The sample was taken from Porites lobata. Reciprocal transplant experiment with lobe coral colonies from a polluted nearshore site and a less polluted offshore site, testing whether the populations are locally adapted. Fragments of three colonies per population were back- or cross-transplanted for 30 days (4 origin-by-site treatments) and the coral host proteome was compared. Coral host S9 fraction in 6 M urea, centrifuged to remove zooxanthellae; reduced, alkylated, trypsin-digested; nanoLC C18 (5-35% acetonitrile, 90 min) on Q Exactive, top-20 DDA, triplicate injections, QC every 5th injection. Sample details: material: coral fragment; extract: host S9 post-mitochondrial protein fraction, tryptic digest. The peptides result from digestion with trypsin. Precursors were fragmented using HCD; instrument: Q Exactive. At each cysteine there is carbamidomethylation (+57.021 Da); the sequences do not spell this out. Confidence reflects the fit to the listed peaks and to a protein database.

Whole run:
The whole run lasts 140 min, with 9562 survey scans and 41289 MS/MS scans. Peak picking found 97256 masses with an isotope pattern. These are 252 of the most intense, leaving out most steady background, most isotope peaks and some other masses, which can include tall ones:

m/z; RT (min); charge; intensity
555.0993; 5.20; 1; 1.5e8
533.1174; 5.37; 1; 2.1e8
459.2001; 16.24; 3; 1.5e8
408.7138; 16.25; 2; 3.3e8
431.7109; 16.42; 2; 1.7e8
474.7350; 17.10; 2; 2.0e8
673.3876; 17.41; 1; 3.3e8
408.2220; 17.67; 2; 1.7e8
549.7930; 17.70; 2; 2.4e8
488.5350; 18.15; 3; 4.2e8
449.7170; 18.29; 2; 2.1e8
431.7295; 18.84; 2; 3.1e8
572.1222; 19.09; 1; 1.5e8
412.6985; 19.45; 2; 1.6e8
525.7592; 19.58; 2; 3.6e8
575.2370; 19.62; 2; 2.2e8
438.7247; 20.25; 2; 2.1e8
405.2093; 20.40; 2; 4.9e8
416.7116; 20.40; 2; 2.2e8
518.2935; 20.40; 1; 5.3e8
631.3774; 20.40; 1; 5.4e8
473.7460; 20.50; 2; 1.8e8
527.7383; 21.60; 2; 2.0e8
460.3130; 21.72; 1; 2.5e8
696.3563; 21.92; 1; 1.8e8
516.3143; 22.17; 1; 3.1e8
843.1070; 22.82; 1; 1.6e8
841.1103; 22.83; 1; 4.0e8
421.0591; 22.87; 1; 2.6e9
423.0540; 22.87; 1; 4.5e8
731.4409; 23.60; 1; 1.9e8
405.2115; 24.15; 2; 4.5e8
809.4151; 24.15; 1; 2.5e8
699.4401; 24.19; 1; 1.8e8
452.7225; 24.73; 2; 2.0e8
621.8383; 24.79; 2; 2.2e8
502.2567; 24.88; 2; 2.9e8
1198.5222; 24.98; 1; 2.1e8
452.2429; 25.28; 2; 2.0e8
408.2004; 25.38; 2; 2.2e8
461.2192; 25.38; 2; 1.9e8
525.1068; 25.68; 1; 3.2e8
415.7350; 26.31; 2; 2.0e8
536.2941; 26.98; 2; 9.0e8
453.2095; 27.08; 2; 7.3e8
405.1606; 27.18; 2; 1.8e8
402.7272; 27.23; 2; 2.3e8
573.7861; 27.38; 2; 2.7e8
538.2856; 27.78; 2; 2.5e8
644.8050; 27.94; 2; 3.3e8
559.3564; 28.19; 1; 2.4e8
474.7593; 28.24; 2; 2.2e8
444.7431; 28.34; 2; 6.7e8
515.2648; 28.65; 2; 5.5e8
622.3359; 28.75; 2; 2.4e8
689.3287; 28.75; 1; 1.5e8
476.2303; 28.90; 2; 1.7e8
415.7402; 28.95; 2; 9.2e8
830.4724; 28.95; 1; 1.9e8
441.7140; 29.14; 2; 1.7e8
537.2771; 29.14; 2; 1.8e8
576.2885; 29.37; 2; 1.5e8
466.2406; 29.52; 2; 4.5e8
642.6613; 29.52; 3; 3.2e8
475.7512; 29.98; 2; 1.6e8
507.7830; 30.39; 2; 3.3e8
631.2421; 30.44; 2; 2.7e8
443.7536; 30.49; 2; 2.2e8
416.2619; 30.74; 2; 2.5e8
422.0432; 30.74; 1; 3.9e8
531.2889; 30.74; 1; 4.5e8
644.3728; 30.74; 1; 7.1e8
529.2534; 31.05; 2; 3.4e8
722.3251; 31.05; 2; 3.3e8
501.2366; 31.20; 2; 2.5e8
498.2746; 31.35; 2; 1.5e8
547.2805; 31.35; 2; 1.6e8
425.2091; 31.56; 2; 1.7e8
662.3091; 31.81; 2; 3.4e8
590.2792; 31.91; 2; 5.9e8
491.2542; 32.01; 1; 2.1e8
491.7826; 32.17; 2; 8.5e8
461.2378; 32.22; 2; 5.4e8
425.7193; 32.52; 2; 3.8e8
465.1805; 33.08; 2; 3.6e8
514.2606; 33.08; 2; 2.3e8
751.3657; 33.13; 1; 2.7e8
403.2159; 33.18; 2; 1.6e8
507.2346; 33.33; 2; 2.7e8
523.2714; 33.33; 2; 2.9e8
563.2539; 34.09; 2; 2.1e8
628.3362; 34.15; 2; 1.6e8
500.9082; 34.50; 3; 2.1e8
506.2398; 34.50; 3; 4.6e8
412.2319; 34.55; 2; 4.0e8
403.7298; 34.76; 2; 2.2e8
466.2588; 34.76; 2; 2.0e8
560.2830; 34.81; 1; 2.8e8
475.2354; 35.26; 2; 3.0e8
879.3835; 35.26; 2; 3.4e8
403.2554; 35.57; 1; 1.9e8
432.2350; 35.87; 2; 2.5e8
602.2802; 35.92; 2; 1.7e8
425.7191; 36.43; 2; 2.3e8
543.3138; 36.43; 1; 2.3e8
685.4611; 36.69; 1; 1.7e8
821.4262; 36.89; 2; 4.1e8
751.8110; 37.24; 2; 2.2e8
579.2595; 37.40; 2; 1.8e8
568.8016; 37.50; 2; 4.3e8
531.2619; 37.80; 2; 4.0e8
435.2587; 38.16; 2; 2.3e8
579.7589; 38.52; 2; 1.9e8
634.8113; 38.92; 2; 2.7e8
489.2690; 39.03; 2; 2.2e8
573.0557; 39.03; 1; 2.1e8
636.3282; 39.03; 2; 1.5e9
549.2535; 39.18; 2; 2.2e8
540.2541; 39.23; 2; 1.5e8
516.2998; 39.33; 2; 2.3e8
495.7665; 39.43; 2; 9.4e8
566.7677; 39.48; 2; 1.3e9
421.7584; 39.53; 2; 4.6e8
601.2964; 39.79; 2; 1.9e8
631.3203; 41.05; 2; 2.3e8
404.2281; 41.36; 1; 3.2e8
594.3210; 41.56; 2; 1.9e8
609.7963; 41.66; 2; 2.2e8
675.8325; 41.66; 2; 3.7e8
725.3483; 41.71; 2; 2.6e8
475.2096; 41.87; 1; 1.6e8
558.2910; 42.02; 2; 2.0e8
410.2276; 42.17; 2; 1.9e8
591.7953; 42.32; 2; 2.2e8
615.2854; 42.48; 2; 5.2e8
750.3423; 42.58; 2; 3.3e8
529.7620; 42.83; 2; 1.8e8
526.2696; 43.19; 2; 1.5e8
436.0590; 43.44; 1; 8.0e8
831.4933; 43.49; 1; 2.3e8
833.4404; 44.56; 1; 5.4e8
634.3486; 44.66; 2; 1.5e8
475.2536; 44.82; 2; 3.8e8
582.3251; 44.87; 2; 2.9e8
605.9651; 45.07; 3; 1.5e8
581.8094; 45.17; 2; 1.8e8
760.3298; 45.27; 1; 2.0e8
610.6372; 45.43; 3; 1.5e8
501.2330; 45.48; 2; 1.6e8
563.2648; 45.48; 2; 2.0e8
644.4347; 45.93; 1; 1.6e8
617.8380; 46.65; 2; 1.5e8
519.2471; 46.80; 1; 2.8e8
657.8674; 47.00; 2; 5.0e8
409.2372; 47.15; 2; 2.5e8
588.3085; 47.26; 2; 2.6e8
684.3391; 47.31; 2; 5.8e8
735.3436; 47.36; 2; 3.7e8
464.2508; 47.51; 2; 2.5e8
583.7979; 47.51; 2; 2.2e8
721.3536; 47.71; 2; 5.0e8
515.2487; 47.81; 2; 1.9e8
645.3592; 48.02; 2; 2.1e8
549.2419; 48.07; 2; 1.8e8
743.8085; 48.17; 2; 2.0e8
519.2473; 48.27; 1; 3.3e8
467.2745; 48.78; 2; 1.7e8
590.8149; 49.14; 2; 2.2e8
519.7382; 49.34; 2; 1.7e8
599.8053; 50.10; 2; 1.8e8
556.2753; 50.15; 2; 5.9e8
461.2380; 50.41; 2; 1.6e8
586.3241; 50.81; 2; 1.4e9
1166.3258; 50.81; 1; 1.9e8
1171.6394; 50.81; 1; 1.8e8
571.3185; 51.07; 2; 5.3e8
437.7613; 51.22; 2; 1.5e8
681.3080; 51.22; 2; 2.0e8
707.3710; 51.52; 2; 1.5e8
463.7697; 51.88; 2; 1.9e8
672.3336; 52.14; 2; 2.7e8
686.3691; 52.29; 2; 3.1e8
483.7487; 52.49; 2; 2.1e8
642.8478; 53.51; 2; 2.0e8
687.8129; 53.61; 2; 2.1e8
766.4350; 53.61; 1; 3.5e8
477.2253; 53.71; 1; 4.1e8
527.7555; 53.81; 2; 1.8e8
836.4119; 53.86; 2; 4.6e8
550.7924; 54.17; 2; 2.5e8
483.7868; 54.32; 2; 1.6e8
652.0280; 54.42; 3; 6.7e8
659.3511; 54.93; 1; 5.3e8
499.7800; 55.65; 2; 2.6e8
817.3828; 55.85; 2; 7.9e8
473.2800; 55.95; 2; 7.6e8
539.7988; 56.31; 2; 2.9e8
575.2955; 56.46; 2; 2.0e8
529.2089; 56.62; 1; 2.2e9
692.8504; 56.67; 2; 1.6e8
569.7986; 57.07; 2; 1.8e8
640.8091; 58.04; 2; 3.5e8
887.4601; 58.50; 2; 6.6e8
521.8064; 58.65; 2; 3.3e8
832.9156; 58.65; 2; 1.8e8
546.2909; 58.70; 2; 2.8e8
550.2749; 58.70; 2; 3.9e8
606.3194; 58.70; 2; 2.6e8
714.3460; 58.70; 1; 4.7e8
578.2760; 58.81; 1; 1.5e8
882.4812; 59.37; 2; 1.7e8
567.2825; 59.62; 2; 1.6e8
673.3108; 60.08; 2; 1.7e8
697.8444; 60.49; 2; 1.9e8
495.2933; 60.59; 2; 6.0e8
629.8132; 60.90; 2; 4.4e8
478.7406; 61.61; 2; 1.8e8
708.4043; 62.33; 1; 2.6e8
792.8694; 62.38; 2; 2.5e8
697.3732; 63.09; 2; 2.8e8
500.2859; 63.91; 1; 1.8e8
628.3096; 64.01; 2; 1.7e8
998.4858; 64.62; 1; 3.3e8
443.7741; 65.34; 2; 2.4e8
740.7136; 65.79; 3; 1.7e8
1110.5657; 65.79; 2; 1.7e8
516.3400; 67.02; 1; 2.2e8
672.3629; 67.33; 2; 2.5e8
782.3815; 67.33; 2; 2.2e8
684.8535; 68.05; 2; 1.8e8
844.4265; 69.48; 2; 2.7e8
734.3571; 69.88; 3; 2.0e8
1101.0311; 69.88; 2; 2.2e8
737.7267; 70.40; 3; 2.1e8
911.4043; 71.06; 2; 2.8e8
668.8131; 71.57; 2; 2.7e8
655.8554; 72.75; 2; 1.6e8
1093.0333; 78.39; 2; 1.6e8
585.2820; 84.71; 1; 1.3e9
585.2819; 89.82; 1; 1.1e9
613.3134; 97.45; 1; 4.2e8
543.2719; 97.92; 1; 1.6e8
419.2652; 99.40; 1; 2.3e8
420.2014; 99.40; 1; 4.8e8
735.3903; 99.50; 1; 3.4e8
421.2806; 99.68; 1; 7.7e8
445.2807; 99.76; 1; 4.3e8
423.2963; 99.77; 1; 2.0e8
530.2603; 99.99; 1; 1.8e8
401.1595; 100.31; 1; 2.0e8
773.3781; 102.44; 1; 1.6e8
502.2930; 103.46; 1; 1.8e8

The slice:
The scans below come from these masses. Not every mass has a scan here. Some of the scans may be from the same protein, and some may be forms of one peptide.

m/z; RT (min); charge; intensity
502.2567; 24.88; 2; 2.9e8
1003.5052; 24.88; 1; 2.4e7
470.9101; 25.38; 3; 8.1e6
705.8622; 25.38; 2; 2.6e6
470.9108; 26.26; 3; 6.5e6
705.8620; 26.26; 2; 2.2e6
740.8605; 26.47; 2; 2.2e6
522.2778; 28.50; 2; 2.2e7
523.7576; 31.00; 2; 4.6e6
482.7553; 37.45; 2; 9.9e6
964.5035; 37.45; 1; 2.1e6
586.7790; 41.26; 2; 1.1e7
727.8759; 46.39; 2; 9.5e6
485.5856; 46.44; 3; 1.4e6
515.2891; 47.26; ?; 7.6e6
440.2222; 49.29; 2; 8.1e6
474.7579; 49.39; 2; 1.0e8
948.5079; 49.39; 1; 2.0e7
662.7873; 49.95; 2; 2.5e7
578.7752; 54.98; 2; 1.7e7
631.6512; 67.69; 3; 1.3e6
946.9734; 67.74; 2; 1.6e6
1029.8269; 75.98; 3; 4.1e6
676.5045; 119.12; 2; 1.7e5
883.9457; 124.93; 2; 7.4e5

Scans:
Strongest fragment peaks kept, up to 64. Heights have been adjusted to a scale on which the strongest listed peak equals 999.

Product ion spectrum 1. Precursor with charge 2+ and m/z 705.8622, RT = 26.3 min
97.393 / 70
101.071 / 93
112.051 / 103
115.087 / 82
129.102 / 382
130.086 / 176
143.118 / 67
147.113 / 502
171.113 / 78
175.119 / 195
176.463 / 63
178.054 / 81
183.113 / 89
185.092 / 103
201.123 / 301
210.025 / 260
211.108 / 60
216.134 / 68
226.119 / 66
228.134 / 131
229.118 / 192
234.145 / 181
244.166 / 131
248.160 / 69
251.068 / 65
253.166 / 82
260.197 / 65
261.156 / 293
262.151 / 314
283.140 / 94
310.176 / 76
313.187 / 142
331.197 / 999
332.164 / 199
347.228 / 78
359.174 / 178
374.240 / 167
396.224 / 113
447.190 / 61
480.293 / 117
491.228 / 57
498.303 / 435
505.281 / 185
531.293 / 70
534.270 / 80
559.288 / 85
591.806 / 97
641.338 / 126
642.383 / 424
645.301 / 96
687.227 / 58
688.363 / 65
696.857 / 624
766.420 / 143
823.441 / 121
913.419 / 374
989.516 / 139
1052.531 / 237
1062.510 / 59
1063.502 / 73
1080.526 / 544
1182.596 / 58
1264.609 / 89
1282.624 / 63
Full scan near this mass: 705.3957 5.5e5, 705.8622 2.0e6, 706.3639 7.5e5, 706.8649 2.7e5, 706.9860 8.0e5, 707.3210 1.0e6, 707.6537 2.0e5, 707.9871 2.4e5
Match: EVLRPGNGPCPSK [0.99]
Fragment assignments: 147.113 = y1 +K, 234.145 = y2 +S, 331.197 = y3 +P, 491.228 = y4 +C, 645.301 = y6 +GP, 913.419 = y9 +PGN, 1182.596 = y11 +LR, 591.806 = y11++, 641.338 = y12++ +V, 229.118 = b2 +EV, 498.303 = b4 +LR, 766.420 = b7 +PGN, 823.441 = b8 +G, 1080.526 = b10 +PC, 1264.609 = b12 +PS, 129.102 = y1-H2O, 130.086 = y1-NH3, 216.134 = y2-H2O, 313.187 = y3-H2O, 211.108 = b2-H2O, 480.293 = b4-H2O, 1062.510 = b10-H2O, 1063.502 = b10-NH3, 201.123 = a2, 1052.531 = a10, 696.857 = p-H2O++, 185.092 = int. PS

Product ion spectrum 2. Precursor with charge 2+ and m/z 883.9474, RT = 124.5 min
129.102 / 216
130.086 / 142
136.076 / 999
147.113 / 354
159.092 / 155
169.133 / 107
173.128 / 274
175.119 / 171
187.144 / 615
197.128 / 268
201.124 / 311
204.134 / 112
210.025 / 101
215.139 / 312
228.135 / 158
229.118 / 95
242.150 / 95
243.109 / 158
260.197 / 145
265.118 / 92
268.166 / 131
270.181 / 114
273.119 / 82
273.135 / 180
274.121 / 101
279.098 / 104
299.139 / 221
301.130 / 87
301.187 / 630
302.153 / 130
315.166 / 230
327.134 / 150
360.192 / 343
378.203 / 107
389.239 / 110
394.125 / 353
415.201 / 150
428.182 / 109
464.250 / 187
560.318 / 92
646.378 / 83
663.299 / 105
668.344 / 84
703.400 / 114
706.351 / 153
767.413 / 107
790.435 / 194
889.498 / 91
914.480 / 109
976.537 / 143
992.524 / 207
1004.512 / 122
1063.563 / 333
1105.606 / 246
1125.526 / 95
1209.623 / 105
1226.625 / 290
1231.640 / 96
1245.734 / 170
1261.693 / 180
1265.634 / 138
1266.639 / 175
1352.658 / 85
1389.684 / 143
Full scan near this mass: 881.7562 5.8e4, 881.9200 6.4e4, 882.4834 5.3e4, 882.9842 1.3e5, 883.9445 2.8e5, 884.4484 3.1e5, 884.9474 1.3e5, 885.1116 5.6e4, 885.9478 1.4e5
Match: ITYYYSSVSSNLELK [0.99]
Fragment assignments: 147.113 = y1 +K, 260.197 = y2 +L, 389.239 = y3 +E, 703.400 = y6 +SNL, 790.435 = y7 +S, 889.498 = y8 +V, 976.537 = y9 +S, 1063.563 = y10 +S, 1226.625 = y11 +Y, 1389.684 = y12 +Y, 215.139 = b2 +IT, 378.203 = b3 +Y, 129.102 = y1-H2O, 130.086 = y1-NH3, 197.128 = b2-H2O, 360.192 = b3-H2O, 187.144 = a2, 315.166 = int. SNL, 428.182 = int. TYY, 136.076 = imm. Y

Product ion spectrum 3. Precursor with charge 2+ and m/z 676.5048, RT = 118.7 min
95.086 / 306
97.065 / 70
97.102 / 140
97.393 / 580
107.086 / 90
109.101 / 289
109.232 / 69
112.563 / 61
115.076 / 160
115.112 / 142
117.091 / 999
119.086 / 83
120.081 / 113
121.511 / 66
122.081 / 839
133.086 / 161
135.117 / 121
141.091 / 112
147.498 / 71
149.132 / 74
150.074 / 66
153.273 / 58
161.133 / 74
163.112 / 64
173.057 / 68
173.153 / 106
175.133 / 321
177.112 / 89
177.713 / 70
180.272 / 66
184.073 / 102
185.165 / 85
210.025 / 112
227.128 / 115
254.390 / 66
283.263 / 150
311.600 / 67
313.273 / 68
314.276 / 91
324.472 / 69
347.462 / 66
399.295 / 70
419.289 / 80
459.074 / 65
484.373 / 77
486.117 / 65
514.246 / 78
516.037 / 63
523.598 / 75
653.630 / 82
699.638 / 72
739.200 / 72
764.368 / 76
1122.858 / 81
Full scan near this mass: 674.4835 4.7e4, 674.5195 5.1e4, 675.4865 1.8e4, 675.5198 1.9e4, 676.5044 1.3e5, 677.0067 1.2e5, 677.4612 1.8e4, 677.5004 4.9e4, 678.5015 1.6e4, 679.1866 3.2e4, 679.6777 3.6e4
Match: not identified

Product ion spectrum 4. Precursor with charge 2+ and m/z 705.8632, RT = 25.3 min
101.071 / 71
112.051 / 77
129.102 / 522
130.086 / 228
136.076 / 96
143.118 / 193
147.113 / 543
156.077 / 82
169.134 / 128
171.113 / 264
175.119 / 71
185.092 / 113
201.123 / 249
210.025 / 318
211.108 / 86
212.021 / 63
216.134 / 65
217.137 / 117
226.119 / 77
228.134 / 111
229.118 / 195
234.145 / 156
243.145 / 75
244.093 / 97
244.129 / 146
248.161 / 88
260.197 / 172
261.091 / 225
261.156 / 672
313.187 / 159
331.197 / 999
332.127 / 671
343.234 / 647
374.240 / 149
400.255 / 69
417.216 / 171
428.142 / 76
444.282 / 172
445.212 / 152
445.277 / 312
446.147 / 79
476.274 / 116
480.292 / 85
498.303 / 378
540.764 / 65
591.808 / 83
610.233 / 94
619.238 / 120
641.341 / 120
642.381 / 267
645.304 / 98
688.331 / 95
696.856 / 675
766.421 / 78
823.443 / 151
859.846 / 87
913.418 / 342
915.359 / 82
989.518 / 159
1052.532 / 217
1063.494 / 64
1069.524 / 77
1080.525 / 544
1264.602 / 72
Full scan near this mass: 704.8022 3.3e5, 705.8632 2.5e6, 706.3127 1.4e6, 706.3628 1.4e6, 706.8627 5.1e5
Same precursor as scan 1. The peaks in common include that scan's b12, y1, y2, y3, y6, y9, y11++ and y12++.
Match: EVLRPGNGPCPSK [0.99]
Fragment assignments: 147.113 = y1 +K, 234.145 = y2 +S, 331.197 = y3 +P, 645.304 = y6 +GPC, 913.418 = y9 +PGN, 1069.524 = y10 +R, 591.808 = y11++ +L, 641.341 = y12++ +V, 229.118 = b2 +EV, 498.303 = b4 +LR, 766.421 = b7 +PGN, 823.443 = b8 +G, 1080.525 = b10 +PC, 540.764 = b10++, 1264.602 = b12 +PS, 129.102 = y1-H2O, 130.086 = y1-NH3, 216.134 = y2-H2O, 313.187 = y3-H2O, 211.108 = b2-H2O, 480.292 = b4-H2O, 1063.494 = b10-NH3, 201.123 = a2, 1052.532 = a10, 696.856 = p-H2O++, 185.092 = int. PS

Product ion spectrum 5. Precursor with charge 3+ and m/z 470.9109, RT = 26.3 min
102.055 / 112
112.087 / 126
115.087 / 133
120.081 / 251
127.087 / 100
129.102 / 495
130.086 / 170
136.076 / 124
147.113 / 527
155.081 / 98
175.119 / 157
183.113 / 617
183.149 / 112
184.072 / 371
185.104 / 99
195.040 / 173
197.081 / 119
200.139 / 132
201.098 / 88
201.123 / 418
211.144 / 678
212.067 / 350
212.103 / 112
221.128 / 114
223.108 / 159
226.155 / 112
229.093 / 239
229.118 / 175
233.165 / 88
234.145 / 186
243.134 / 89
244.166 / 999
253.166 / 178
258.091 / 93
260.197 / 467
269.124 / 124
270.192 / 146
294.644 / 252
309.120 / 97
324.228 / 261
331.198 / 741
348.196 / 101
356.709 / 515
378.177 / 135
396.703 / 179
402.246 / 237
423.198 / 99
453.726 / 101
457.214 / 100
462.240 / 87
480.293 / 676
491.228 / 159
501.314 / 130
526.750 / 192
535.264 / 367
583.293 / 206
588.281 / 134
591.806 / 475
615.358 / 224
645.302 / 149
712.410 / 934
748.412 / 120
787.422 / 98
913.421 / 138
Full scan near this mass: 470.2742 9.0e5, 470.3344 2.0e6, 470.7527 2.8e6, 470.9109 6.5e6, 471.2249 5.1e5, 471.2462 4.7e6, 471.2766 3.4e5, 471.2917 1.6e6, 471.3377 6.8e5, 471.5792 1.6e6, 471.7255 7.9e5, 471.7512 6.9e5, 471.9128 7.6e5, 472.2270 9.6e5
The same neutral mass as scan 4, at another charge. Recurring here: that scan's b2, y1, y2, y3, y6, y9 and y11++.
Match: EVLRPGNGPCPSK [0.99]
Fragment assignments: 147.113 = y1 +K, 234.145 = y2 +S, 331.198 = y3 +P, 491.228 = y4 +C, 588.281 = y5 +P, 294.644 = y5++, 645.302 = y6 +G, 913.421 = y9 +PGN, 457.214 = y9++, 535.264 = y10++ +R, 591.806 = y11++ +L, 229.118 = b2 +EV, 129.102 = y1-H2O, 130.086 = y1-NH3, 526.750 = y10-NH3++, 583.293 = y11-NH3++, 480.293 = b4-H2O, 748.412 = b7-H2O, 102.055 = a1, 201.123 = a2, 229.093 = int. GNG, 269.124 = int. PGN, 423.198 = int. PGNGP, 112.087 = imm. R-NH3

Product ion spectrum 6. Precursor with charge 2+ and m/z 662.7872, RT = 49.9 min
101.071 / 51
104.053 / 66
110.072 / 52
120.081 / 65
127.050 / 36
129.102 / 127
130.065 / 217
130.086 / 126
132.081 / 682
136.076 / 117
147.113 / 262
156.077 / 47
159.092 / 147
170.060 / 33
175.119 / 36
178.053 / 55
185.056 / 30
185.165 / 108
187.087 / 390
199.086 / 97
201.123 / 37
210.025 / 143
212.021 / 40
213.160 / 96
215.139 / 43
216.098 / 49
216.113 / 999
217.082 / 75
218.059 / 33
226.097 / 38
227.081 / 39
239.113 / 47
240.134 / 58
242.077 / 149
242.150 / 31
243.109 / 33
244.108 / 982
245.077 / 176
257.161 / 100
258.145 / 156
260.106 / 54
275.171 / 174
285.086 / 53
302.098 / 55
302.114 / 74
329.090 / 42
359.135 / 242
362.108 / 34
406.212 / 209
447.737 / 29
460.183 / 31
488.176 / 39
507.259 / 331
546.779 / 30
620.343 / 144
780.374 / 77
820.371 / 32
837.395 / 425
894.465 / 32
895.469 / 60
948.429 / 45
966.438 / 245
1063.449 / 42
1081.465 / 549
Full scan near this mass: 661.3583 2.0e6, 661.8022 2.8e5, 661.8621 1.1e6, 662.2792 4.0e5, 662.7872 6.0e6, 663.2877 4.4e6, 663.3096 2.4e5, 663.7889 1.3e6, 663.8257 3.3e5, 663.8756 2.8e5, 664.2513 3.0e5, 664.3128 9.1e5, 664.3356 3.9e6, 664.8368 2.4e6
Match: GWDEGCLTMQK [0.99]
Fragment assignments: 147.113 = y1 +K, 275.171 = y2 +Q, 406.212 = y3 +M, 507.259 = y4 +T, 620.343 = y5 +L, 780.374 = y6 +C, 837.395 = y7 +G, 966.438 = y8 +E, 1081.465 = y9 +D, 244.108 = b2 +GW, 359.135 = b3 +D, 488.176 = b4 +E, 129.102 = y1-H2O, 130.086 = y1-NH3, 257.161 = y2-H2O, 258.145 = y2-NH3, 820.371 = y7-NH3, 948.429 = y8-H2O, 1063.449 = y9-H2O, 226.097 = b2-H2O, 216.113 = a2, 460.183 = a4, 215.139 = int. LT, 217.082 = int. DE-CO, 218.059 = int. GC, 245.077 = int. DE, 260.106 = int. MQ, 302.098 = int. DEG, 302.114 = int. WD, 101.071 = imm. Q, 104.053 = imm. M, 159.092 = imm. W

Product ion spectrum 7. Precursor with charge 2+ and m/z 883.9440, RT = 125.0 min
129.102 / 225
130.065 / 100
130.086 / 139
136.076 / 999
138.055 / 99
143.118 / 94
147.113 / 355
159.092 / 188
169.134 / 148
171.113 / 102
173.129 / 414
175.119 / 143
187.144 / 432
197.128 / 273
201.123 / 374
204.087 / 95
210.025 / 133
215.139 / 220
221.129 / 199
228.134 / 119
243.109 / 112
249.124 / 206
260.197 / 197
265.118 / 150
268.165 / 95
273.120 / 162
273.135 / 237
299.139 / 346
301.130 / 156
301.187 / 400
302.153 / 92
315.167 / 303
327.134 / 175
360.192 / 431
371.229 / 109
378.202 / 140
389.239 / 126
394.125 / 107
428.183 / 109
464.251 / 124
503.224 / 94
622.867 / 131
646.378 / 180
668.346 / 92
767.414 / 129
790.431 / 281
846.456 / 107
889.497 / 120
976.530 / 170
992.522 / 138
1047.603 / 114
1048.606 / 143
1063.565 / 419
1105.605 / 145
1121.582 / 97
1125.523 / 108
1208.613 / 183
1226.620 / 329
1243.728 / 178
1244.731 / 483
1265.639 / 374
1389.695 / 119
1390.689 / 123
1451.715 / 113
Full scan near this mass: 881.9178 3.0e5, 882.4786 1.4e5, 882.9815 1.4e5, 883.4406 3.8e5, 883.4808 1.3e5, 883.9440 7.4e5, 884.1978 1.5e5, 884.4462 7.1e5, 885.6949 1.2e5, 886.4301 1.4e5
Same precursor as scan 2 and at about the same time. Shared peaks include that scan's y2, y3, y7, y8, y9, y10, y11 and y12.
Match: ITYYYSSVSSNLELK [0.99]
Fragment assignments: 147.113 = y1 +K, 260.197 = y2 +L, 389.239 = y3 +E, 790.431 = y7, 889.497 = y8 +V, 976.530 = y9 +S, 1063.565 = y10 +S, 1226.620 = y11 +Y, 1389.695 = y12 +Y, 215.139 = b2 +IT, 378.202 = b3 +Y, 129.102 = y1-H2O, 130.086 = y1-NH3, 371.229 = y3-H2O, 1208.613 = y11-H2O, 197.128 = b2-H2O, 360.192 = b3-H2O, 187.144 = a2, 315.167 = int. SNL, 428.183 = int. TYY, 136.076 = imm. Y, 1390.689 = y12 13C

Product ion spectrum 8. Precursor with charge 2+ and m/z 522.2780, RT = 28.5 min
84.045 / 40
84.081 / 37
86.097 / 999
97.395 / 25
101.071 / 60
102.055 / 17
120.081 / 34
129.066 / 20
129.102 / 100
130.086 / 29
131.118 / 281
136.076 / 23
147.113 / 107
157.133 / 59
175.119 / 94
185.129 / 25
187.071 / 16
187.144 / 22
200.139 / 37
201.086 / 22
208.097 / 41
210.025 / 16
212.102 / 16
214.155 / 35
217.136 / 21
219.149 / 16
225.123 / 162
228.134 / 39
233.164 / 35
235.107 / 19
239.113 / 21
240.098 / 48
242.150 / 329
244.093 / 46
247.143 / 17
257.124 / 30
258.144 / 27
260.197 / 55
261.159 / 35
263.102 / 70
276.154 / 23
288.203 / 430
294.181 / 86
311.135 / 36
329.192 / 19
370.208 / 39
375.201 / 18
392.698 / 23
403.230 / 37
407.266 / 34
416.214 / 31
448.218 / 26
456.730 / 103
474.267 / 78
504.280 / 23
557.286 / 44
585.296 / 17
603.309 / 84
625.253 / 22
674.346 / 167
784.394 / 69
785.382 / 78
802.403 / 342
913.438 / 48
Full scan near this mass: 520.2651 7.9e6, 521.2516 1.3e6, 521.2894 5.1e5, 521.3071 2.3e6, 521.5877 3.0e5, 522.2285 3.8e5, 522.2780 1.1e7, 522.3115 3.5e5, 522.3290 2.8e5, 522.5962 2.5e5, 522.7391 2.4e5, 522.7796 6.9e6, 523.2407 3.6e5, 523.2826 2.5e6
Match: IQQAEADLR [0.99]
Fragment assignments: 175.119 = y1 +R, 288.203 = y2 +L, 403.230 = y3 +D, 474.267 = y4 +A, 603.309 = y5 +E, 674.346 = y6 +A, 802.403 = y7 +Q, 242.150 = b2 +IQ, 370.208 = b3 +Q, 585.296 = y5-H2O, 784.394 = y7-H2O, 785.382 = y7-NH3, 392.698 = y7-H2O++, 913.438 = y8-NH3, 456.730 = y8-H2O++, 225.123 = b2-NH3, 214.155 = a2, 187.071 = int. AD, 201.086 = int. AE, 257.124 = int. QQ, 84.045 = imm. E-H2O, 86.097 = imm. L/I, 101.071 = imm. Q, 102.055 = imm. E

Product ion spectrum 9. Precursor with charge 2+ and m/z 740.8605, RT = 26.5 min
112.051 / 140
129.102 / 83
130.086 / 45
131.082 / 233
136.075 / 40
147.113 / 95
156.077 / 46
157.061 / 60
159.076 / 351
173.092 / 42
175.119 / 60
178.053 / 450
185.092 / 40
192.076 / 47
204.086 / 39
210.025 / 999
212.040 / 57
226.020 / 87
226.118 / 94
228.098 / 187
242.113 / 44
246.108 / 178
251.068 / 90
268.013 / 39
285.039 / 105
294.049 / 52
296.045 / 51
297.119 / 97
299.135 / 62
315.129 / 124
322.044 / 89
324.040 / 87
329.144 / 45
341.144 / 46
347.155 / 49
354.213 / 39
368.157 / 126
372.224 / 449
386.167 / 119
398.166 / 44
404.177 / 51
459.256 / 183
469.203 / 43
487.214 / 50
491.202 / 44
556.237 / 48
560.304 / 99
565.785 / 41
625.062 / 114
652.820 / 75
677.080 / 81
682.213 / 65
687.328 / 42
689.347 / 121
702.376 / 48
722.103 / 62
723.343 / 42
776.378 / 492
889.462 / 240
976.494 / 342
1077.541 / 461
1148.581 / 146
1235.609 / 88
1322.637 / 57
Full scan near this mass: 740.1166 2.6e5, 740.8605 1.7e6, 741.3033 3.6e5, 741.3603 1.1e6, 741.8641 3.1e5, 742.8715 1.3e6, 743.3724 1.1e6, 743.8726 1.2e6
Match: SASSATSLSETSPQK [0.99]
Fragment assignments: 147.113 = y1 +K, 372.224 = y3 +PQ, 459.256 = y4 +S, 560.304 = y5 +T, 689.347 = y6 +E, 776.378 = y7 +S, 889.462 = y8 +L, 976.494 = y9 +S, 1077.541 = y10 +T, 1148.581 = y11 +A, 1235.609 = y12 +S, 1322.637 = y13 +S, 159.076 = b2 +SA, 246.108 = b3 +S, 404.177 = b5 +SA, 129.102 = y1-H2O, 130.086 = y1-NH3, 354.213 = y3-H2O, 565.785 = y11-H2O++, 652.820 = y13-H2O++, 228.098 = b3-H2O, 315.129 = b4-H2O, 386.167 = b5-H2O, 487.214 = b6-H2O, 687.328 = b8-H2O, 131.082 = a2, 173.092 = int. AT, 185.092 = int. SP, 226.118 = int. PQ, 347.155 = int. SSAT

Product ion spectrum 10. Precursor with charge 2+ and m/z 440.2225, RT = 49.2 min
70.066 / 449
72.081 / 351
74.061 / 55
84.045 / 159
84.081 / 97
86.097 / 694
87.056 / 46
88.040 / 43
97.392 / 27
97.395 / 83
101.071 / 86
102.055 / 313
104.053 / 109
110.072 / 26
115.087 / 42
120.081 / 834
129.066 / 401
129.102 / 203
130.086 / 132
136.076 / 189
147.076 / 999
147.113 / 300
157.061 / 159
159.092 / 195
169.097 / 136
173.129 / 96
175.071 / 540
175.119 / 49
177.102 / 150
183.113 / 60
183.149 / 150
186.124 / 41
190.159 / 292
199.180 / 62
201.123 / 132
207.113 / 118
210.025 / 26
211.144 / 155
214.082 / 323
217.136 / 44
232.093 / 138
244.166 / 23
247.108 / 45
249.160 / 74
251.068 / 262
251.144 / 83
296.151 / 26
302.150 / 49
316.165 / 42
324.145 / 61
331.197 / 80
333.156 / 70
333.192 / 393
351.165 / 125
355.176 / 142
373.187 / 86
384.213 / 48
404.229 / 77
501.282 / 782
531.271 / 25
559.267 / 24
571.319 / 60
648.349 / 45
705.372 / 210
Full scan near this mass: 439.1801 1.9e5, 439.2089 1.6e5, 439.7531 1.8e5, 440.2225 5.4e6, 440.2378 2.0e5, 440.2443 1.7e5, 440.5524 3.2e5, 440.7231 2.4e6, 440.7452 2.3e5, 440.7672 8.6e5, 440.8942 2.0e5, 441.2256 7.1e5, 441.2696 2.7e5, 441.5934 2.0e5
Match: SSGFPAWK [0.99]
Fragment assignments: 147.113 = y1 +K, 333.192 = y2 +W, 404.229 = y3 +A, 501.282 = y4 +P, 251.144 = y4++, 648.349 = y5 +F, 705.372 = y6 +G, 175.071 = b2 +SS, 232.093 = b3 +G, 129.102 = y1-H2O, 130.086 = y1-NH3, 316.165 = y2-NH3, 157.061 = b2-H2O, 214.082 = b3-H2O, 147.076 = a2, 169.097 = int. PA, 302.150 = int. GFP, 355.176 = int. PAW, 373.187 = int. GFPA, 70.066 = imm. P, 84.081 = imm. K-NH3, 120.081 = imm. F, 159.092 = imm. W

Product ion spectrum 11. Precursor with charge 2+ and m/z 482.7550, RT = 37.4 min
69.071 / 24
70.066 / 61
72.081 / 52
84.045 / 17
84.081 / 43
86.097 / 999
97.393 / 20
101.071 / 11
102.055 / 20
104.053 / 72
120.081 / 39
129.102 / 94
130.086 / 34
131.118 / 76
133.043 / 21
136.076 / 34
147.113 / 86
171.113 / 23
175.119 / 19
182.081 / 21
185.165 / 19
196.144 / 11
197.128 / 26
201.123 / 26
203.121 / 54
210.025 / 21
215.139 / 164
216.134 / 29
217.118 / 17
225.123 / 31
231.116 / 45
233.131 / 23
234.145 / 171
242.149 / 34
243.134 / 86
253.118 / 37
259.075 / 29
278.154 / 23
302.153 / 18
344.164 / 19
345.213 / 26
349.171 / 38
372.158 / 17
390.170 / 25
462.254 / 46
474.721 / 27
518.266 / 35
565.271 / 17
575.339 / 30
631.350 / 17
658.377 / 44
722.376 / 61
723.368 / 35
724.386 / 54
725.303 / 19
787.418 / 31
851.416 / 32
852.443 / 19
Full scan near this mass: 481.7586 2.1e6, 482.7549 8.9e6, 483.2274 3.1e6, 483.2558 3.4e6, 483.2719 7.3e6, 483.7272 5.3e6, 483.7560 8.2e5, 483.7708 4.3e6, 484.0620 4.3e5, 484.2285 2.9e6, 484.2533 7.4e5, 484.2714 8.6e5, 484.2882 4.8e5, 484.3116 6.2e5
Match: IEM(ox)ILDSK [0.99]
Fragment assignments: 147.113 = y1 +K, 234.145 = y2 +S, 349.171 = y3 +D, 462.254 = y4 +L, 575.339 = y5 +I, 722.376 = y6 +M(ox), 851.416 = y7 +E, 243.134 = b2 +IE, 390.170 = b3 +M(ox), 129.102 = y1-H2O, 130.086 = y1-NH3, 216.134 = y2-H2O, 217.118 = y2-NH3, 658.377 = y6-CH4SO, 787.418 = y7-CH4SO, 225.123 = b2-H2O, 372.158 = b3-H2O, 215.139 = a2, 84.045 = imm. E-H2O, 84.081 = imm. K-NH3, 86.097 = imm. L/I, 102.055 = imm. E, 104.053 = imm. M

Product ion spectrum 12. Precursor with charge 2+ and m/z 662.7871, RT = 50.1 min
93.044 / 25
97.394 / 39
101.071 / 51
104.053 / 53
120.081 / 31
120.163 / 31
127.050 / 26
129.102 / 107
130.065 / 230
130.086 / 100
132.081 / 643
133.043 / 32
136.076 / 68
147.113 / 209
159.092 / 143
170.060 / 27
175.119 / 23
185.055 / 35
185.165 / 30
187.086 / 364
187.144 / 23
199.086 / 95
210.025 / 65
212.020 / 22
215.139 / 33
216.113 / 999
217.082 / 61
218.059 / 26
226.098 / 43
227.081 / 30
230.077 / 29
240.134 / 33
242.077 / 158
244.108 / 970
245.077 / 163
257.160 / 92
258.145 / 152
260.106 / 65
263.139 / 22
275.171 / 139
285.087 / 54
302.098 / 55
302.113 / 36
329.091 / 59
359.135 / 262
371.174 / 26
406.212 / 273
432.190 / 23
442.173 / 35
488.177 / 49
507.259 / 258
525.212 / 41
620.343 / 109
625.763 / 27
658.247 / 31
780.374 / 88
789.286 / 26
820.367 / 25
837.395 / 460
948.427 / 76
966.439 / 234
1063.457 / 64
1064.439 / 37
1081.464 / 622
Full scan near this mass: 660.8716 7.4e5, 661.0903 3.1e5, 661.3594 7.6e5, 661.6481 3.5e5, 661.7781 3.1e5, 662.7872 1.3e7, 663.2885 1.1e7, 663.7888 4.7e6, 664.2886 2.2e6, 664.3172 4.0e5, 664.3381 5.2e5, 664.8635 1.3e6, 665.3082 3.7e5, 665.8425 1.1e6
The same precursor as scan 6 and at about the same time. The peaks in common include scan 6's y2, y3, y4, y5, y6, y7, y8 and y9.
Match: GWDEGCLTMQK [0.99]
Fragment assignments: 147.113 = y1 +K, 275.171 = y2 +Q, 406.212 = y3 +M, 507.259 = y4 +T, 620.343 = y5 +L, 780.374 = y6 +C, 837.395 = y7 +G, 966.439 = y8 +E, 1081.464 = y9 +D, 244.108 = b2 +GW, 359.135 = b3 +D, 488.177 = b4 +E, 129.102 = y1-H2O, 130.086 = y1-NH3, 257.160 = y2-H2O, 258.145 = y2-NH3, 820.367 = y7-NH3, 948.427 = y8-H2O, 1063.457 = y9-H2O, 1064.439 = y9-NH3, 625.763 = y10-NH3++, 226.098 = b2-H2O, 216.113 = a2, 187.144 = int. LT-CO, 215.139 = int. LT, 217.082 = int. DE-CO, 218.059 = int. GC, 245.077 = int. DE, 260.106 = int. MQ, 302.098 = int. DEG, 302.113 = int. WD, 432.190 = int. GCLT, 101.071 = imm. Q, 104.053 = imm. M, 133.043 = imm. C(cam), 159.092 = imm. W

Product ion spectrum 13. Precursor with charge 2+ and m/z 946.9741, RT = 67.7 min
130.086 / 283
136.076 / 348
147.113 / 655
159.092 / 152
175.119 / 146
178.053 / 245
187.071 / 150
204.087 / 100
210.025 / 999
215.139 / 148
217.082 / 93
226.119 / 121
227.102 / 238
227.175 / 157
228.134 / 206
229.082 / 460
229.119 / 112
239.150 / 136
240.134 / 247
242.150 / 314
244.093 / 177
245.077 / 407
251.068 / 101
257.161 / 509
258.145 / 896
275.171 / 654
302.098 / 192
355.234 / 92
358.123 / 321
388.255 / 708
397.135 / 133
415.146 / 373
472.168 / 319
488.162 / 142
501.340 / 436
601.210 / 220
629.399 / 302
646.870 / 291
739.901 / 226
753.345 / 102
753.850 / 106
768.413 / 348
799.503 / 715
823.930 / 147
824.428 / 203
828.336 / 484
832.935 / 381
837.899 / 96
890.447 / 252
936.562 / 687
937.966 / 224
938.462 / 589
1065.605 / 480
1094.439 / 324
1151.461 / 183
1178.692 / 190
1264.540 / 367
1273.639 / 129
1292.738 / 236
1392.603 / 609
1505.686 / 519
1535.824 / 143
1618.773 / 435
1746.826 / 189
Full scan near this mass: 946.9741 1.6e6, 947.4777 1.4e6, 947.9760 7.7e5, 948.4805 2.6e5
Match: (ac)-ADEGGENLEHGLQLLQK [0.99]
Fragment assignments: 147.113 = y1 +K, 275.171 = y2 +Q, 388.255 = y3 +L, 501.340 = y4 +L, 629.399 = y5 +Q, 799.503 = y7 +GL, 936.562 = y8 +H, 1065.605 = y9 +E, 1178.692 = y10 +L, 1292.738 = y11 +N, 646.870 = y11++, 739.901 = y13++ +GE, 1535.824 = y14 +G, 768.413 = y14++, 832.935 = y15++ +E, 890.447 = y16++ +D, 229.082 = b2 +(ac)-AD, 358.123 = b3 +E, 415.146 = b4 +G, 472.168 = b5 +G, 601.210 = b6 +E, 828.336 = b8 +NL, 1094.439 = b10 +EH, 1151.461 = b11 +G, 1264.540 = b12 +L, 1392.603 = b13 +Q, 1505.686 = b14 +L, 753.345 = b14++, 1618.773 = b15 +L, 1746.826 = b16 +Q, 130.086 = y1-NH3, 257.161 = y2-H2O, 258.145 = y2-NH3, 823.930 = y15-H2O++, 824.428 = y15-NH3++, 397.135 = b4-H2O, 937.966 = p-H2O++, 938.462 = p-NH3++, 187.071 = int. EG, 217.082 = int. DE-CO, 227.175 = int. LL, 228.134 = int. NL, 242.150 = int. LQ, 244.093 = int. EN, 245.077 = int. DE, 302.098 = int. DEG, 355.234 = int. LQL, 753.850 = b14++ 13C

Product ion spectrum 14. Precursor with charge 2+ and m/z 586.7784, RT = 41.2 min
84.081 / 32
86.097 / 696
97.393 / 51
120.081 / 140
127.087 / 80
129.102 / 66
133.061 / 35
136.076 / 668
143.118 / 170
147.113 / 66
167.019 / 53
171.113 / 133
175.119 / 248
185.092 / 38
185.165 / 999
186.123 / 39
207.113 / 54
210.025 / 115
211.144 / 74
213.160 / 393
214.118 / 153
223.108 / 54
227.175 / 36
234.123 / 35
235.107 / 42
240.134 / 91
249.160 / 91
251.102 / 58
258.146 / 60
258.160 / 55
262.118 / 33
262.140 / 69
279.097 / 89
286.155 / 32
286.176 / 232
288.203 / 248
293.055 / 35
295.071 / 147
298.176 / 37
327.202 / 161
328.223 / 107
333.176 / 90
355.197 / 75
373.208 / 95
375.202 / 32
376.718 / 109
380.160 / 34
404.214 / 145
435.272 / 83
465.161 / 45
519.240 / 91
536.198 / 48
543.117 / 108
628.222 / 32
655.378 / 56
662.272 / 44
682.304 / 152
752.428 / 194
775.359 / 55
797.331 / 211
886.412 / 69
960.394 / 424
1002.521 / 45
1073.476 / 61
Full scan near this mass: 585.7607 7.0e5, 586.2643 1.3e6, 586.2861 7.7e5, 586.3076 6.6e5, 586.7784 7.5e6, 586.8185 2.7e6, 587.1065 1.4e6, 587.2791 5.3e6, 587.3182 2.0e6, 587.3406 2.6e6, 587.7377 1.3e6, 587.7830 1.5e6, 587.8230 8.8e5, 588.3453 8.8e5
Match: VLYDYDAADK [0.99]
Fragment assignments: 147.113 = y1 +K, 262.140 = y2 +D, 333.176 = y3 +A, 404.214 = y4 +A, 519.240 = y5 +D, 682.304 = y6 +Y, 797.331 = y7 +D, 960.394 = y8 +Y, 1073.476 = y9 +L, 213.160 = b2 +VL, 129.102 = y1-H2O, 185.165 = a2, 251.102 = int. YD-CO, 279.097 = int. YD, 465.161 = int. DYDA, 84.081 = imm. K-NH3, 86.097 = imm. L/I, 136.076 = imm. Y

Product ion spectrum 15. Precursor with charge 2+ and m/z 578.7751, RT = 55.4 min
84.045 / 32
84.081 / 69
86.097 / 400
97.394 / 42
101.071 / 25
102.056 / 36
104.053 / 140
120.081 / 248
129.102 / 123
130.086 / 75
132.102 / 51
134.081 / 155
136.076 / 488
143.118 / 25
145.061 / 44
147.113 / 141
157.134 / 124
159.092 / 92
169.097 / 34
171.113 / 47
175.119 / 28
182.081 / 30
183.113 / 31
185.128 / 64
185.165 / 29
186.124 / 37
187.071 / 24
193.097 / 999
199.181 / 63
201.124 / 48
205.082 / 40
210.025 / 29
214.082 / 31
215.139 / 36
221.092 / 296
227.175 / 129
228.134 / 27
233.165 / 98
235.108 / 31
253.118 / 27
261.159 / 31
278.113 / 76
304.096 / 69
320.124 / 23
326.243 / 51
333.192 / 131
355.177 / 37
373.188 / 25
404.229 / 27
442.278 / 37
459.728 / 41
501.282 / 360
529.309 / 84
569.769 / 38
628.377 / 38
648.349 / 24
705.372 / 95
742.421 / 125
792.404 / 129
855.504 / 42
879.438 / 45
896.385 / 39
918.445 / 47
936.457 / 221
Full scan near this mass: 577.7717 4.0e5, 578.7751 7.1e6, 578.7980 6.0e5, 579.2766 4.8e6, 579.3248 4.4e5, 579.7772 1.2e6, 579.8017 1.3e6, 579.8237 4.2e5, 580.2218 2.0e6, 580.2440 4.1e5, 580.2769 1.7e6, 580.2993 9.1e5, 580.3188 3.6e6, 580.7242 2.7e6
Relative to scan 10, the neutral mass is about 277.11 Da heavier. Recurring here: scan 10's y1, y2, y3, y4, y5 and y6.
Match: GYGSSGFPAWK [0.99]
Fragment assignments: 147.113 = y1 +K, 333.192 = y2 +W, 404.229 = y3 +A, 501.282 = y4 +P, 648.349 = y5 +F, 705.372 = y6 +G, 792.404 = y7 +S, 879.438 = y8 +S, 936.457 = y9 +G, 221.092 = b2 +GY, 278.113 = b3 +G, 129.102 = y1-H2O, 130.086 = y1-NH3, 918.445 = y9-H2O, 459.728 = y9-H2O++, 193.097 = a2, 569.769 = p-H2O++, 145.061 = int. GS, 169.097 = int. PA, 355.177 = int. PAW, 373.188 = int. GFPA, 84.081 = imm. K-NH3, 120.081 = imm. F, 136.076 = imm. Y, 159.092 = imm. W

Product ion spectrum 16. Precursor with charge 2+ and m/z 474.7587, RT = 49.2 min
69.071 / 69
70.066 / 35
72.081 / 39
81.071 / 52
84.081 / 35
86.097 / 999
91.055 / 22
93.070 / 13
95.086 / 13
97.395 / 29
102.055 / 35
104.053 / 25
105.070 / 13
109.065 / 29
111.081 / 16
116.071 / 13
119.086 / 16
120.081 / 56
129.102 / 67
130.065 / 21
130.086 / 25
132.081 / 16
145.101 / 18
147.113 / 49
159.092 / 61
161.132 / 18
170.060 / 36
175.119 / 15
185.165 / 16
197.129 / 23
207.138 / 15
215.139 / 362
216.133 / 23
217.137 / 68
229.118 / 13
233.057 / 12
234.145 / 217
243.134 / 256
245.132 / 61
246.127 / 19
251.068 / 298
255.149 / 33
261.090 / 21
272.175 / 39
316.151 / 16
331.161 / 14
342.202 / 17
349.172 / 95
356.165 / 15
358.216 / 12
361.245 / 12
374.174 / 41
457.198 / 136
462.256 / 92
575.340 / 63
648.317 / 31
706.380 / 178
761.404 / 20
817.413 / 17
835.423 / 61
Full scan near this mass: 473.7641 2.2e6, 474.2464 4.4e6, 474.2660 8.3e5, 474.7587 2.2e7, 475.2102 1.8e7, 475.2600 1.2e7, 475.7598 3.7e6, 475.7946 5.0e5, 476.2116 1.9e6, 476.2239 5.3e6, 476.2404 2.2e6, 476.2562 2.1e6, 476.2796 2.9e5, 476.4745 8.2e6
Compared with scan 11, this peptide measures about 15.99 Da lighter. Recurring here: scan 11's b2, y1, y2, y3, y4 and y5. Shifted by that mass: that scan's b3 to 374.174, y6 to 706.380, y7 to 835.423.
Match: IEMILDSK [0.99]
Fragment assignments: 147.113 = y1 +K, 234.145 = y2 +S, 349.172 = y3 +D, 462.256 = y4 +L, 575.340 = y5 +I, 706.380 = y6 +M, 835.423 = y7 +E, 243.134 = b2 +IE, 374.174 = b3 +M, 129.102 = y1-H2O, 130.086 = y1-NH3, 216.133 = y2-H2O, 331.161 = y3-H2O, 817.413 = y7-H2O, 356.165 = b3-H2O, 215.139 = a2, 217.137 = int. MI-CO, 229.118 = int. LD, 245.132 = int. MI, 261.090 = int. EM, 316.151 = int. LDS, 342.202 = int. ILD, 358.216 = int. MIL, 84.081 = imm. K-NH3, 86.097 = imm. L/I, 102.055 = imm. E, 104.053 = imm. M

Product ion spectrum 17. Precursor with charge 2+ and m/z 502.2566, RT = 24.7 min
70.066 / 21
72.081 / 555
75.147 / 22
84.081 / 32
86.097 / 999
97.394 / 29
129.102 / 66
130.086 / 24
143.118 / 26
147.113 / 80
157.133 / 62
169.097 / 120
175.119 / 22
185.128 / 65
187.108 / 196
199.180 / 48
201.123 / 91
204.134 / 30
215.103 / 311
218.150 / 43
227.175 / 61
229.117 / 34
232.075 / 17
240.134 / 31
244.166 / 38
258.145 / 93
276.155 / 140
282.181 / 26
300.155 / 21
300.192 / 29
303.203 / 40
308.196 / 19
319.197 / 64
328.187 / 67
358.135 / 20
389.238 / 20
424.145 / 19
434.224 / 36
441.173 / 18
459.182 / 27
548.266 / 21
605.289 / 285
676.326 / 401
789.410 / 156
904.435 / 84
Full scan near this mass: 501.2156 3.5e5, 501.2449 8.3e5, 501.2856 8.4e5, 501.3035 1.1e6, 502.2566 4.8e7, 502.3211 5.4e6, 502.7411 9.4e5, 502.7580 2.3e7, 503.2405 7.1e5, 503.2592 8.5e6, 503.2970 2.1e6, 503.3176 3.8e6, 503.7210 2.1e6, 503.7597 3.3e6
Match: VDIAGNDTAK [0.99]
Fragment assignments: 147.113 = y1 +K, 218.150 = y2 +A, 319.197 = y3 +T, 434.224 = y4 +D, 548.266 = y5 +N, 605.289 = y6 +G, 676.326 = y7 +A, 789.410 = y8 +I, 904.435 = y9 +D, 215.103 = b2 +VD, 328.187 = b3 +I, 129.102 = y1-H2O, 130.086 = y1-NH3, 201.123 = y2-NH3, 187.108 = a2, 300.192 = a3, 157.133 = int. IA-CO, 185.128 = int. IA, 229.117 = int. DI, 300.155 = int. DIA, 358.135 = int. AGND, 72.081 = imm. V, 84.081 = imm. K-NH3, 86.097 = imm. L/I

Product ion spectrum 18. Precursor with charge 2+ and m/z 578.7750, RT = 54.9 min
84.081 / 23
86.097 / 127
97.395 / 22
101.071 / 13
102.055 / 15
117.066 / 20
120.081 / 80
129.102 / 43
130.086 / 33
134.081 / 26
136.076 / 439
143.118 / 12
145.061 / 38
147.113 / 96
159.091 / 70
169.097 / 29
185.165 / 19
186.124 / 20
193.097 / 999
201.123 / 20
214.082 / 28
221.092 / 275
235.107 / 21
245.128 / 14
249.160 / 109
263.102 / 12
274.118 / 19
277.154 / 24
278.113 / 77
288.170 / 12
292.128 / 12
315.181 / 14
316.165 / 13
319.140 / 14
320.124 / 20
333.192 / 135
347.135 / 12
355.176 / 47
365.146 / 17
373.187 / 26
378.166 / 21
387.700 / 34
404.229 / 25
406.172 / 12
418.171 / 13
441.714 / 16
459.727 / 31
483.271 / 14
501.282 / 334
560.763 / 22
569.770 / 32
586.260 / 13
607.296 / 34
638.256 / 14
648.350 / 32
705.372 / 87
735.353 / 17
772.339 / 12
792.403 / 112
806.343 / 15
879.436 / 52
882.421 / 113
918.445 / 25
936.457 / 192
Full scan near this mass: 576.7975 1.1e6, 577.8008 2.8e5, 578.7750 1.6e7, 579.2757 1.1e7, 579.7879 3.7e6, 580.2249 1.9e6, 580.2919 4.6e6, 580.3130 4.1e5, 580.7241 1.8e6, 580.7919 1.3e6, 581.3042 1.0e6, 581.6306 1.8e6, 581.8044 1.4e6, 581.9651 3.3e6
Same precursor as scan 15 and at about the same time. Recurring here: that scan's y2, y3, y4, y5, y6, y7, y8 and y9.
Match: GYGSSGFPAWK [0.99]
Fragment assignments: 147.113 = y1 +K, 333.192 = y2 +W, 404.229 = y3 +A, 501.282 = y4 +P, 648.350 = y5 +F, 705.372 = y6 +G, 792.403 = y7 +S, 879.436 = y8 +S, 936.457 = y9 +G, 221.092 = b2 +GY, 278.113 = b3 +G, 365.146 = b4 +S, 129.102 = y1-H2O, 130.086 = y1-NH3, 315.181 = y2-H2O, 316.165 = y2-NH3, 483.271 = y4-H2O, 387.700 = y7-H2O++, 918.445 = y9-H2O, 459.727 = y9-H2O++, 347.135 = b4-H2O, 638.256 = b7-H2O, 806.343 = b9-H2O, 193.097 = a2, 569.770 = p-H2O++, 117.066 = int. GS-CO, 145.061 = int. GS, 169.097 = int. PA, 245.128 = int. FP, 274.118 = int. SGF-H2O, 292.128 = int. SGF, 355.176 = int. PAW, 373.187 = int. GFPA, 84.081 = imm. K-NH3, 120.081 = imm. F, 136.076 = imm. Y, 159.091 = imm. W

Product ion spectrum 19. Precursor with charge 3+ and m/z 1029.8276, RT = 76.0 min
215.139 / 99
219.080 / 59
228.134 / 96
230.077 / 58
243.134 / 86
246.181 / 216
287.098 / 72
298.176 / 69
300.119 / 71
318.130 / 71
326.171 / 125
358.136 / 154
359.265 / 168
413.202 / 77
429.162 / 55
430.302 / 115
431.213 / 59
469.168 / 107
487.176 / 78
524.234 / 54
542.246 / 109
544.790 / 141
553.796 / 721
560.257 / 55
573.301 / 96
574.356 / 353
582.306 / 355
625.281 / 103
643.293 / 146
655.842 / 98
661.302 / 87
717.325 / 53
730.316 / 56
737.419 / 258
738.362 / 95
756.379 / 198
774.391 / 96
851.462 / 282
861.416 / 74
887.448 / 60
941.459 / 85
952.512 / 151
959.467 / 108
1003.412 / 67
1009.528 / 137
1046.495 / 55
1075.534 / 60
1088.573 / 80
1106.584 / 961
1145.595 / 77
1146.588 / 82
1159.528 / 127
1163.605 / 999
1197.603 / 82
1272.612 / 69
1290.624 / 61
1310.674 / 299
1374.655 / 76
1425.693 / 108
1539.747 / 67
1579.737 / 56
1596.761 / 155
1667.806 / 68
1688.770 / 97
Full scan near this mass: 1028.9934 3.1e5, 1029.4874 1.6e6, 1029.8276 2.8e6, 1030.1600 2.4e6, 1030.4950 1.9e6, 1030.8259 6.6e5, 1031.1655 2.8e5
Match: LTESETLGQSMIEAGNDFGPGTNYGSALVK at M+1 [0.99]
Fragment assignments: 246.181 = y2 +VK, 359.265 = y3 +L, 430.302 = y4 +A, 574.356 = y6 +GS, 737.419 = y7 +Y, 851.462 = y8 +N, 952.512 = y9 +T, 1009.528 = y10 +G, 1106.584 = y11 +P, 553.796 = y11++, 1163.605 = y12 +G, 582.306 = y12++, 1310.674 = y13 +F, 655.842 = y13++, 1425.693 = y14 +D, 1539.747 = y15 +N, 1596.761 = y16 +G, 1667.806 = y17 +A, 215.139 = b2 +LT, 431.213 = b4 +ES, 560.257 = b5 +E, 661.302 = b6 +T, 774.391 = b7 +L, 959.467 = b9 +GQ, 1046.495 = b10 +S, 1290.624 = b12 +MI, 1088.573 = y11-H2O, 544.790 = y11-H2O++, 1145.595 = y12-H2O, 1146.588 = y12-NH3, 573.301 = y12-H2O++, 1579.737 = y16-NH3, 326.171 = b3-H2O, 413.202 = b4-H2O, 542.246 = b5-H2O, 643.293 = b6-H2O, 756.379 = b7-H2O, 941.459 = b9-H2O, 1159.528 = b11-H2O, 1272.612 = b12-H2O, 219.080 = int. SM, 230.077 = int. ND, 243.134 = int. IE, 287.098 = int. GND, 300.119 = int. TES-H2O, 318.130 = int. TES, 358.136 = int. AGND

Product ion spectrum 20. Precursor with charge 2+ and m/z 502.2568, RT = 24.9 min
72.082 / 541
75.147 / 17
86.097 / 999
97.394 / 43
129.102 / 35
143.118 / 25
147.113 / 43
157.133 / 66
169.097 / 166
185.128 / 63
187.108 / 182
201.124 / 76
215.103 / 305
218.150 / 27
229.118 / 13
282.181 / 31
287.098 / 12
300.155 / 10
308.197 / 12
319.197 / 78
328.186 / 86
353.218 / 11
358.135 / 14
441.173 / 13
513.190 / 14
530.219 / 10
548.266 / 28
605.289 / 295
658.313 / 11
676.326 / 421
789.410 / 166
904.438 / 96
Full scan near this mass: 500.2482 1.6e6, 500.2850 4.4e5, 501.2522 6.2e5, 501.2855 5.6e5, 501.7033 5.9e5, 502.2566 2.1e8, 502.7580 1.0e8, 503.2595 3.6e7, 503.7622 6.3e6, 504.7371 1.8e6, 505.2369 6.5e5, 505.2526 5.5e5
The same precursor as scan 17 and at about the same time. Shared peaks include scan 17's y1, y2, y3, y5, y6, y7, y8 and y9.
Match: VDIAGNDTAK [0.99]
Fragment assignments: 147.113 = y1 +K, 218.150 = y2 +A, 319.197 = y3 +T, 548.266 = y5 +ND, 605.289 = y6 +G, 676.326 = y7 +A, 789.410 = y8 +I, 904.438 = y9 +D, 215.103 = b2 +VD, 328.186 = b3 +I, 129.102 = y1-H2O, 201.124 = y2-NH3, 658.313 = y7-H2O, 187.108 = a2, 157.133 = int. IA-CO, 185.128 = int. IA, 229.118 = int. DI, 287.098 = int. GND, 300.155 = int. DIA, 358.135 = int. AGND, 72.082 = imm. V, 86.097 = imm. L/I

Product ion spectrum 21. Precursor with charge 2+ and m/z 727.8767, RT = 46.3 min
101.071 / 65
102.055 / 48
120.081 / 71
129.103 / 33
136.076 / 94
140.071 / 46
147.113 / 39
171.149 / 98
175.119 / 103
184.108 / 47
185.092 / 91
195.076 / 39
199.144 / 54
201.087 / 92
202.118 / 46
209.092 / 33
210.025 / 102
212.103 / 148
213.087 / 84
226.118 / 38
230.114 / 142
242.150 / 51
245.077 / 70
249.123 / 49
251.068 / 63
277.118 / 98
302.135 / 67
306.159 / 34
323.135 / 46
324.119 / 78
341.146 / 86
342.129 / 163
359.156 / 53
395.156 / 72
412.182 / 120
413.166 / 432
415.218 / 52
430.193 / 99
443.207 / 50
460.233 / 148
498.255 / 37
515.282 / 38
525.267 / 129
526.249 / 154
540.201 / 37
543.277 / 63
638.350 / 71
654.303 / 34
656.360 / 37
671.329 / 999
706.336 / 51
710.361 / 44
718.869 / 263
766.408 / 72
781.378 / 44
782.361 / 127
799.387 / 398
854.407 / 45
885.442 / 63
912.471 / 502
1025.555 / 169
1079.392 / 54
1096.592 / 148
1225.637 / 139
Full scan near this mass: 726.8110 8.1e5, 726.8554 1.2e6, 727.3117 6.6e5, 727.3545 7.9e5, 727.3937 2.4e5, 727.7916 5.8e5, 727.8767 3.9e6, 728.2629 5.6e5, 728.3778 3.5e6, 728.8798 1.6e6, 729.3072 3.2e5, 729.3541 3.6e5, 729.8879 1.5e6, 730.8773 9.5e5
Match: QTEALLQPNPGMR [0.99]
Fragment assignments: 175.119 = y1 +R, 306.159 = y2 +M, 460.233 = y4 +PG, 671.329 = y6 +PN, 799.387 = y7 +Q, 912.471 = y8 +L, 1025.555 = y9 +L, 1096.592 = y10 +A, 1225.637 = y11 +E, 230.114 = b2 +QT, 359.156 = b3 +E, 430.193 = b4 +A, 543.277 = b5 +L, 656.360 = b6 +L, 443.207 = y4-NH3, 654.303 = y6-NH3, 782.361 = y7-NH3, 212.103 = b2-H2O, 213.087 = b2-NH3, 341.146 = b3-H2O, 342.129 = b3-NH3, 412.182 = b4-H2O, 413.166 = b4-NH3, 525.267 = b5-H2O, 526.249 = b5-NH3, 638.350 = b6-H2O, 766.408 = b7-H2O, 101.071 = a1, 202.118 = a2, 515.282 = a5, 718.869 = p-H2O++, 201.087 = int. EA, 226.118 = int. QP, 242.150 = int. LQ, 302.135 = int. TEA, 415.218 = int. TEAL, 102.055 = imm. E

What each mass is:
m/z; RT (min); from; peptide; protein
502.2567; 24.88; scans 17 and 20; VDIAGNDTAK; SH3 domain-binding glutamic acid-rich-like protein (A0ABN8MND1)
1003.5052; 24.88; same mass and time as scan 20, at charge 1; VDIAGNDTAK; SH3 domain-binding glutamic acid-rich-like protein (A0ABN8MND1)
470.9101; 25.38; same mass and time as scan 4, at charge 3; EVLRPGNGPCPSK; peptidylprolyl isomerase (A0ABN8QCA2)
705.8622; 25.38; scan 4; EVLRPGNGPCPSK; peptidylprolyl isomerase (A0ABN8QCA2)
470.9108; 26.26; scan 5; EVLRPGNGPCPSK; peptidylprolyl isomerase (A0ABN8QCA2)
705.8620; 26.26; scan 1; EVLRPGNGPCPSK; peptidylprolyl isomerase (A0ABN8QCA2)
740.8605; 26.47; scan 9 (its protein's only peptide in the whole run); SASSATSLSETSPQK; Uncharacterized protein (A0ABN8N2P0) (rests on one peptide)
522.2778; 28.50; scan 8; IQQAEADLR; Endophilin-B1 (A0ABN8NLR9)
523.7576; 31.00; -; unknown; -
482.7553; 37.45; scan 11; IEM(ox)ILDSK; SH3 domain-binding glutamic acid-rich-like protein (A0ABN8MND1)
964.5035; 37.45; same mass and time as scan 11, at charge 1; IEM(ox)ILDSK; SH3 domain-binding glutamic acid-rich-like protein (A0ABN8MND1)
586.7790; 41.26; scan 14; VLYDYDAADK; Endophilin-B1 (A0ABN8NLR9)
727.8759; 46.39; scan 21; QTEALLQPNPGMR; Endophilin-B1 (A0ABN8NLR9)
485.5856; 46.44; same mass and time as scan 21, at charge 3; QTEALLQPNPGMR; Endophilin-B1 (A0ABN8NLR9)
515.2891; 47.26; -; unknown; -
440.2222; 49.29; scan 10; SSGFPAWK; peptidylprolyl isomerase (A0ABN8QCA2)
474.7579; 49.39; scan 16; IEMILDSK; SH3 domain-binding glutamic acid-rich-like protein (A0ABN8MND1)
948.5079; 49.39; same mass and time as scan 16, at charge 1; IEMILDSK; SH3 domain-binding glutamic acid-rich-like protein (A0ABN8MND1)
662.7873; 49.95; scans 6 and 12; GWDEGCLTMQK; peptidylprolyl isomerase (A0ABN8QCA2)
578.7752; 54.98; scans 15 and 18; GYGSSGFPAWK; peptidylprolyl isomerase (A0ABN8QCA2)
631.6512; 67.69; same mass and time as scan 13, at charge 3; (ac)-ADEGGENLEHGLQLLQK; COMM domain-containing protein (A0ABN8MY87)
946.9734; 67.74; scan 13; (ac)-ADEGGENLEHGLQLLQK; COMM domain-containing protein (A0ABN8MY87)
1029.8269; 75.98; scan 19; LTESETLGQSMIEAGNDFGPGTNYGSALVK at M+1; Endophilin-B1 (A0ABN8NLR9)
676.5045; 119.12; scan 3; unknown; -
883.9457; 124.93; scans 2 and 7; ITYYYSSVSSNLELK; SH3 domain-binding glutamic acid-rich-like protein (A0ABN8MND1)

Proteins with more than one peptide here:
- Scans 1, 4, 5, 6, 10, 12, 15 and 18: 4 peptides of peptidylprolyl isomerase (PLOB_00004983, A0ABN8QCA2). These scans cover residues 9-21, 64-74 and 87-97 of its 105 residues.
- Scans 2, 7, 11, 16, 17 and 20: 3 peptides of SH3 domain-binding glutamic acid-rich-like protein (PLOB_00000515, A0ABN8MND1). These scans cover residues 4-18, 24-31 and 38-47 of its 93 residues.
- Scans 8, 14, 19 and 21: 4 peptides of Endophilin-B1 (PLOB_00022893, A0ABN8NLR9). These scans cover residues 70-82, 99-128, 196-204 and 302-311 of its 355 residues.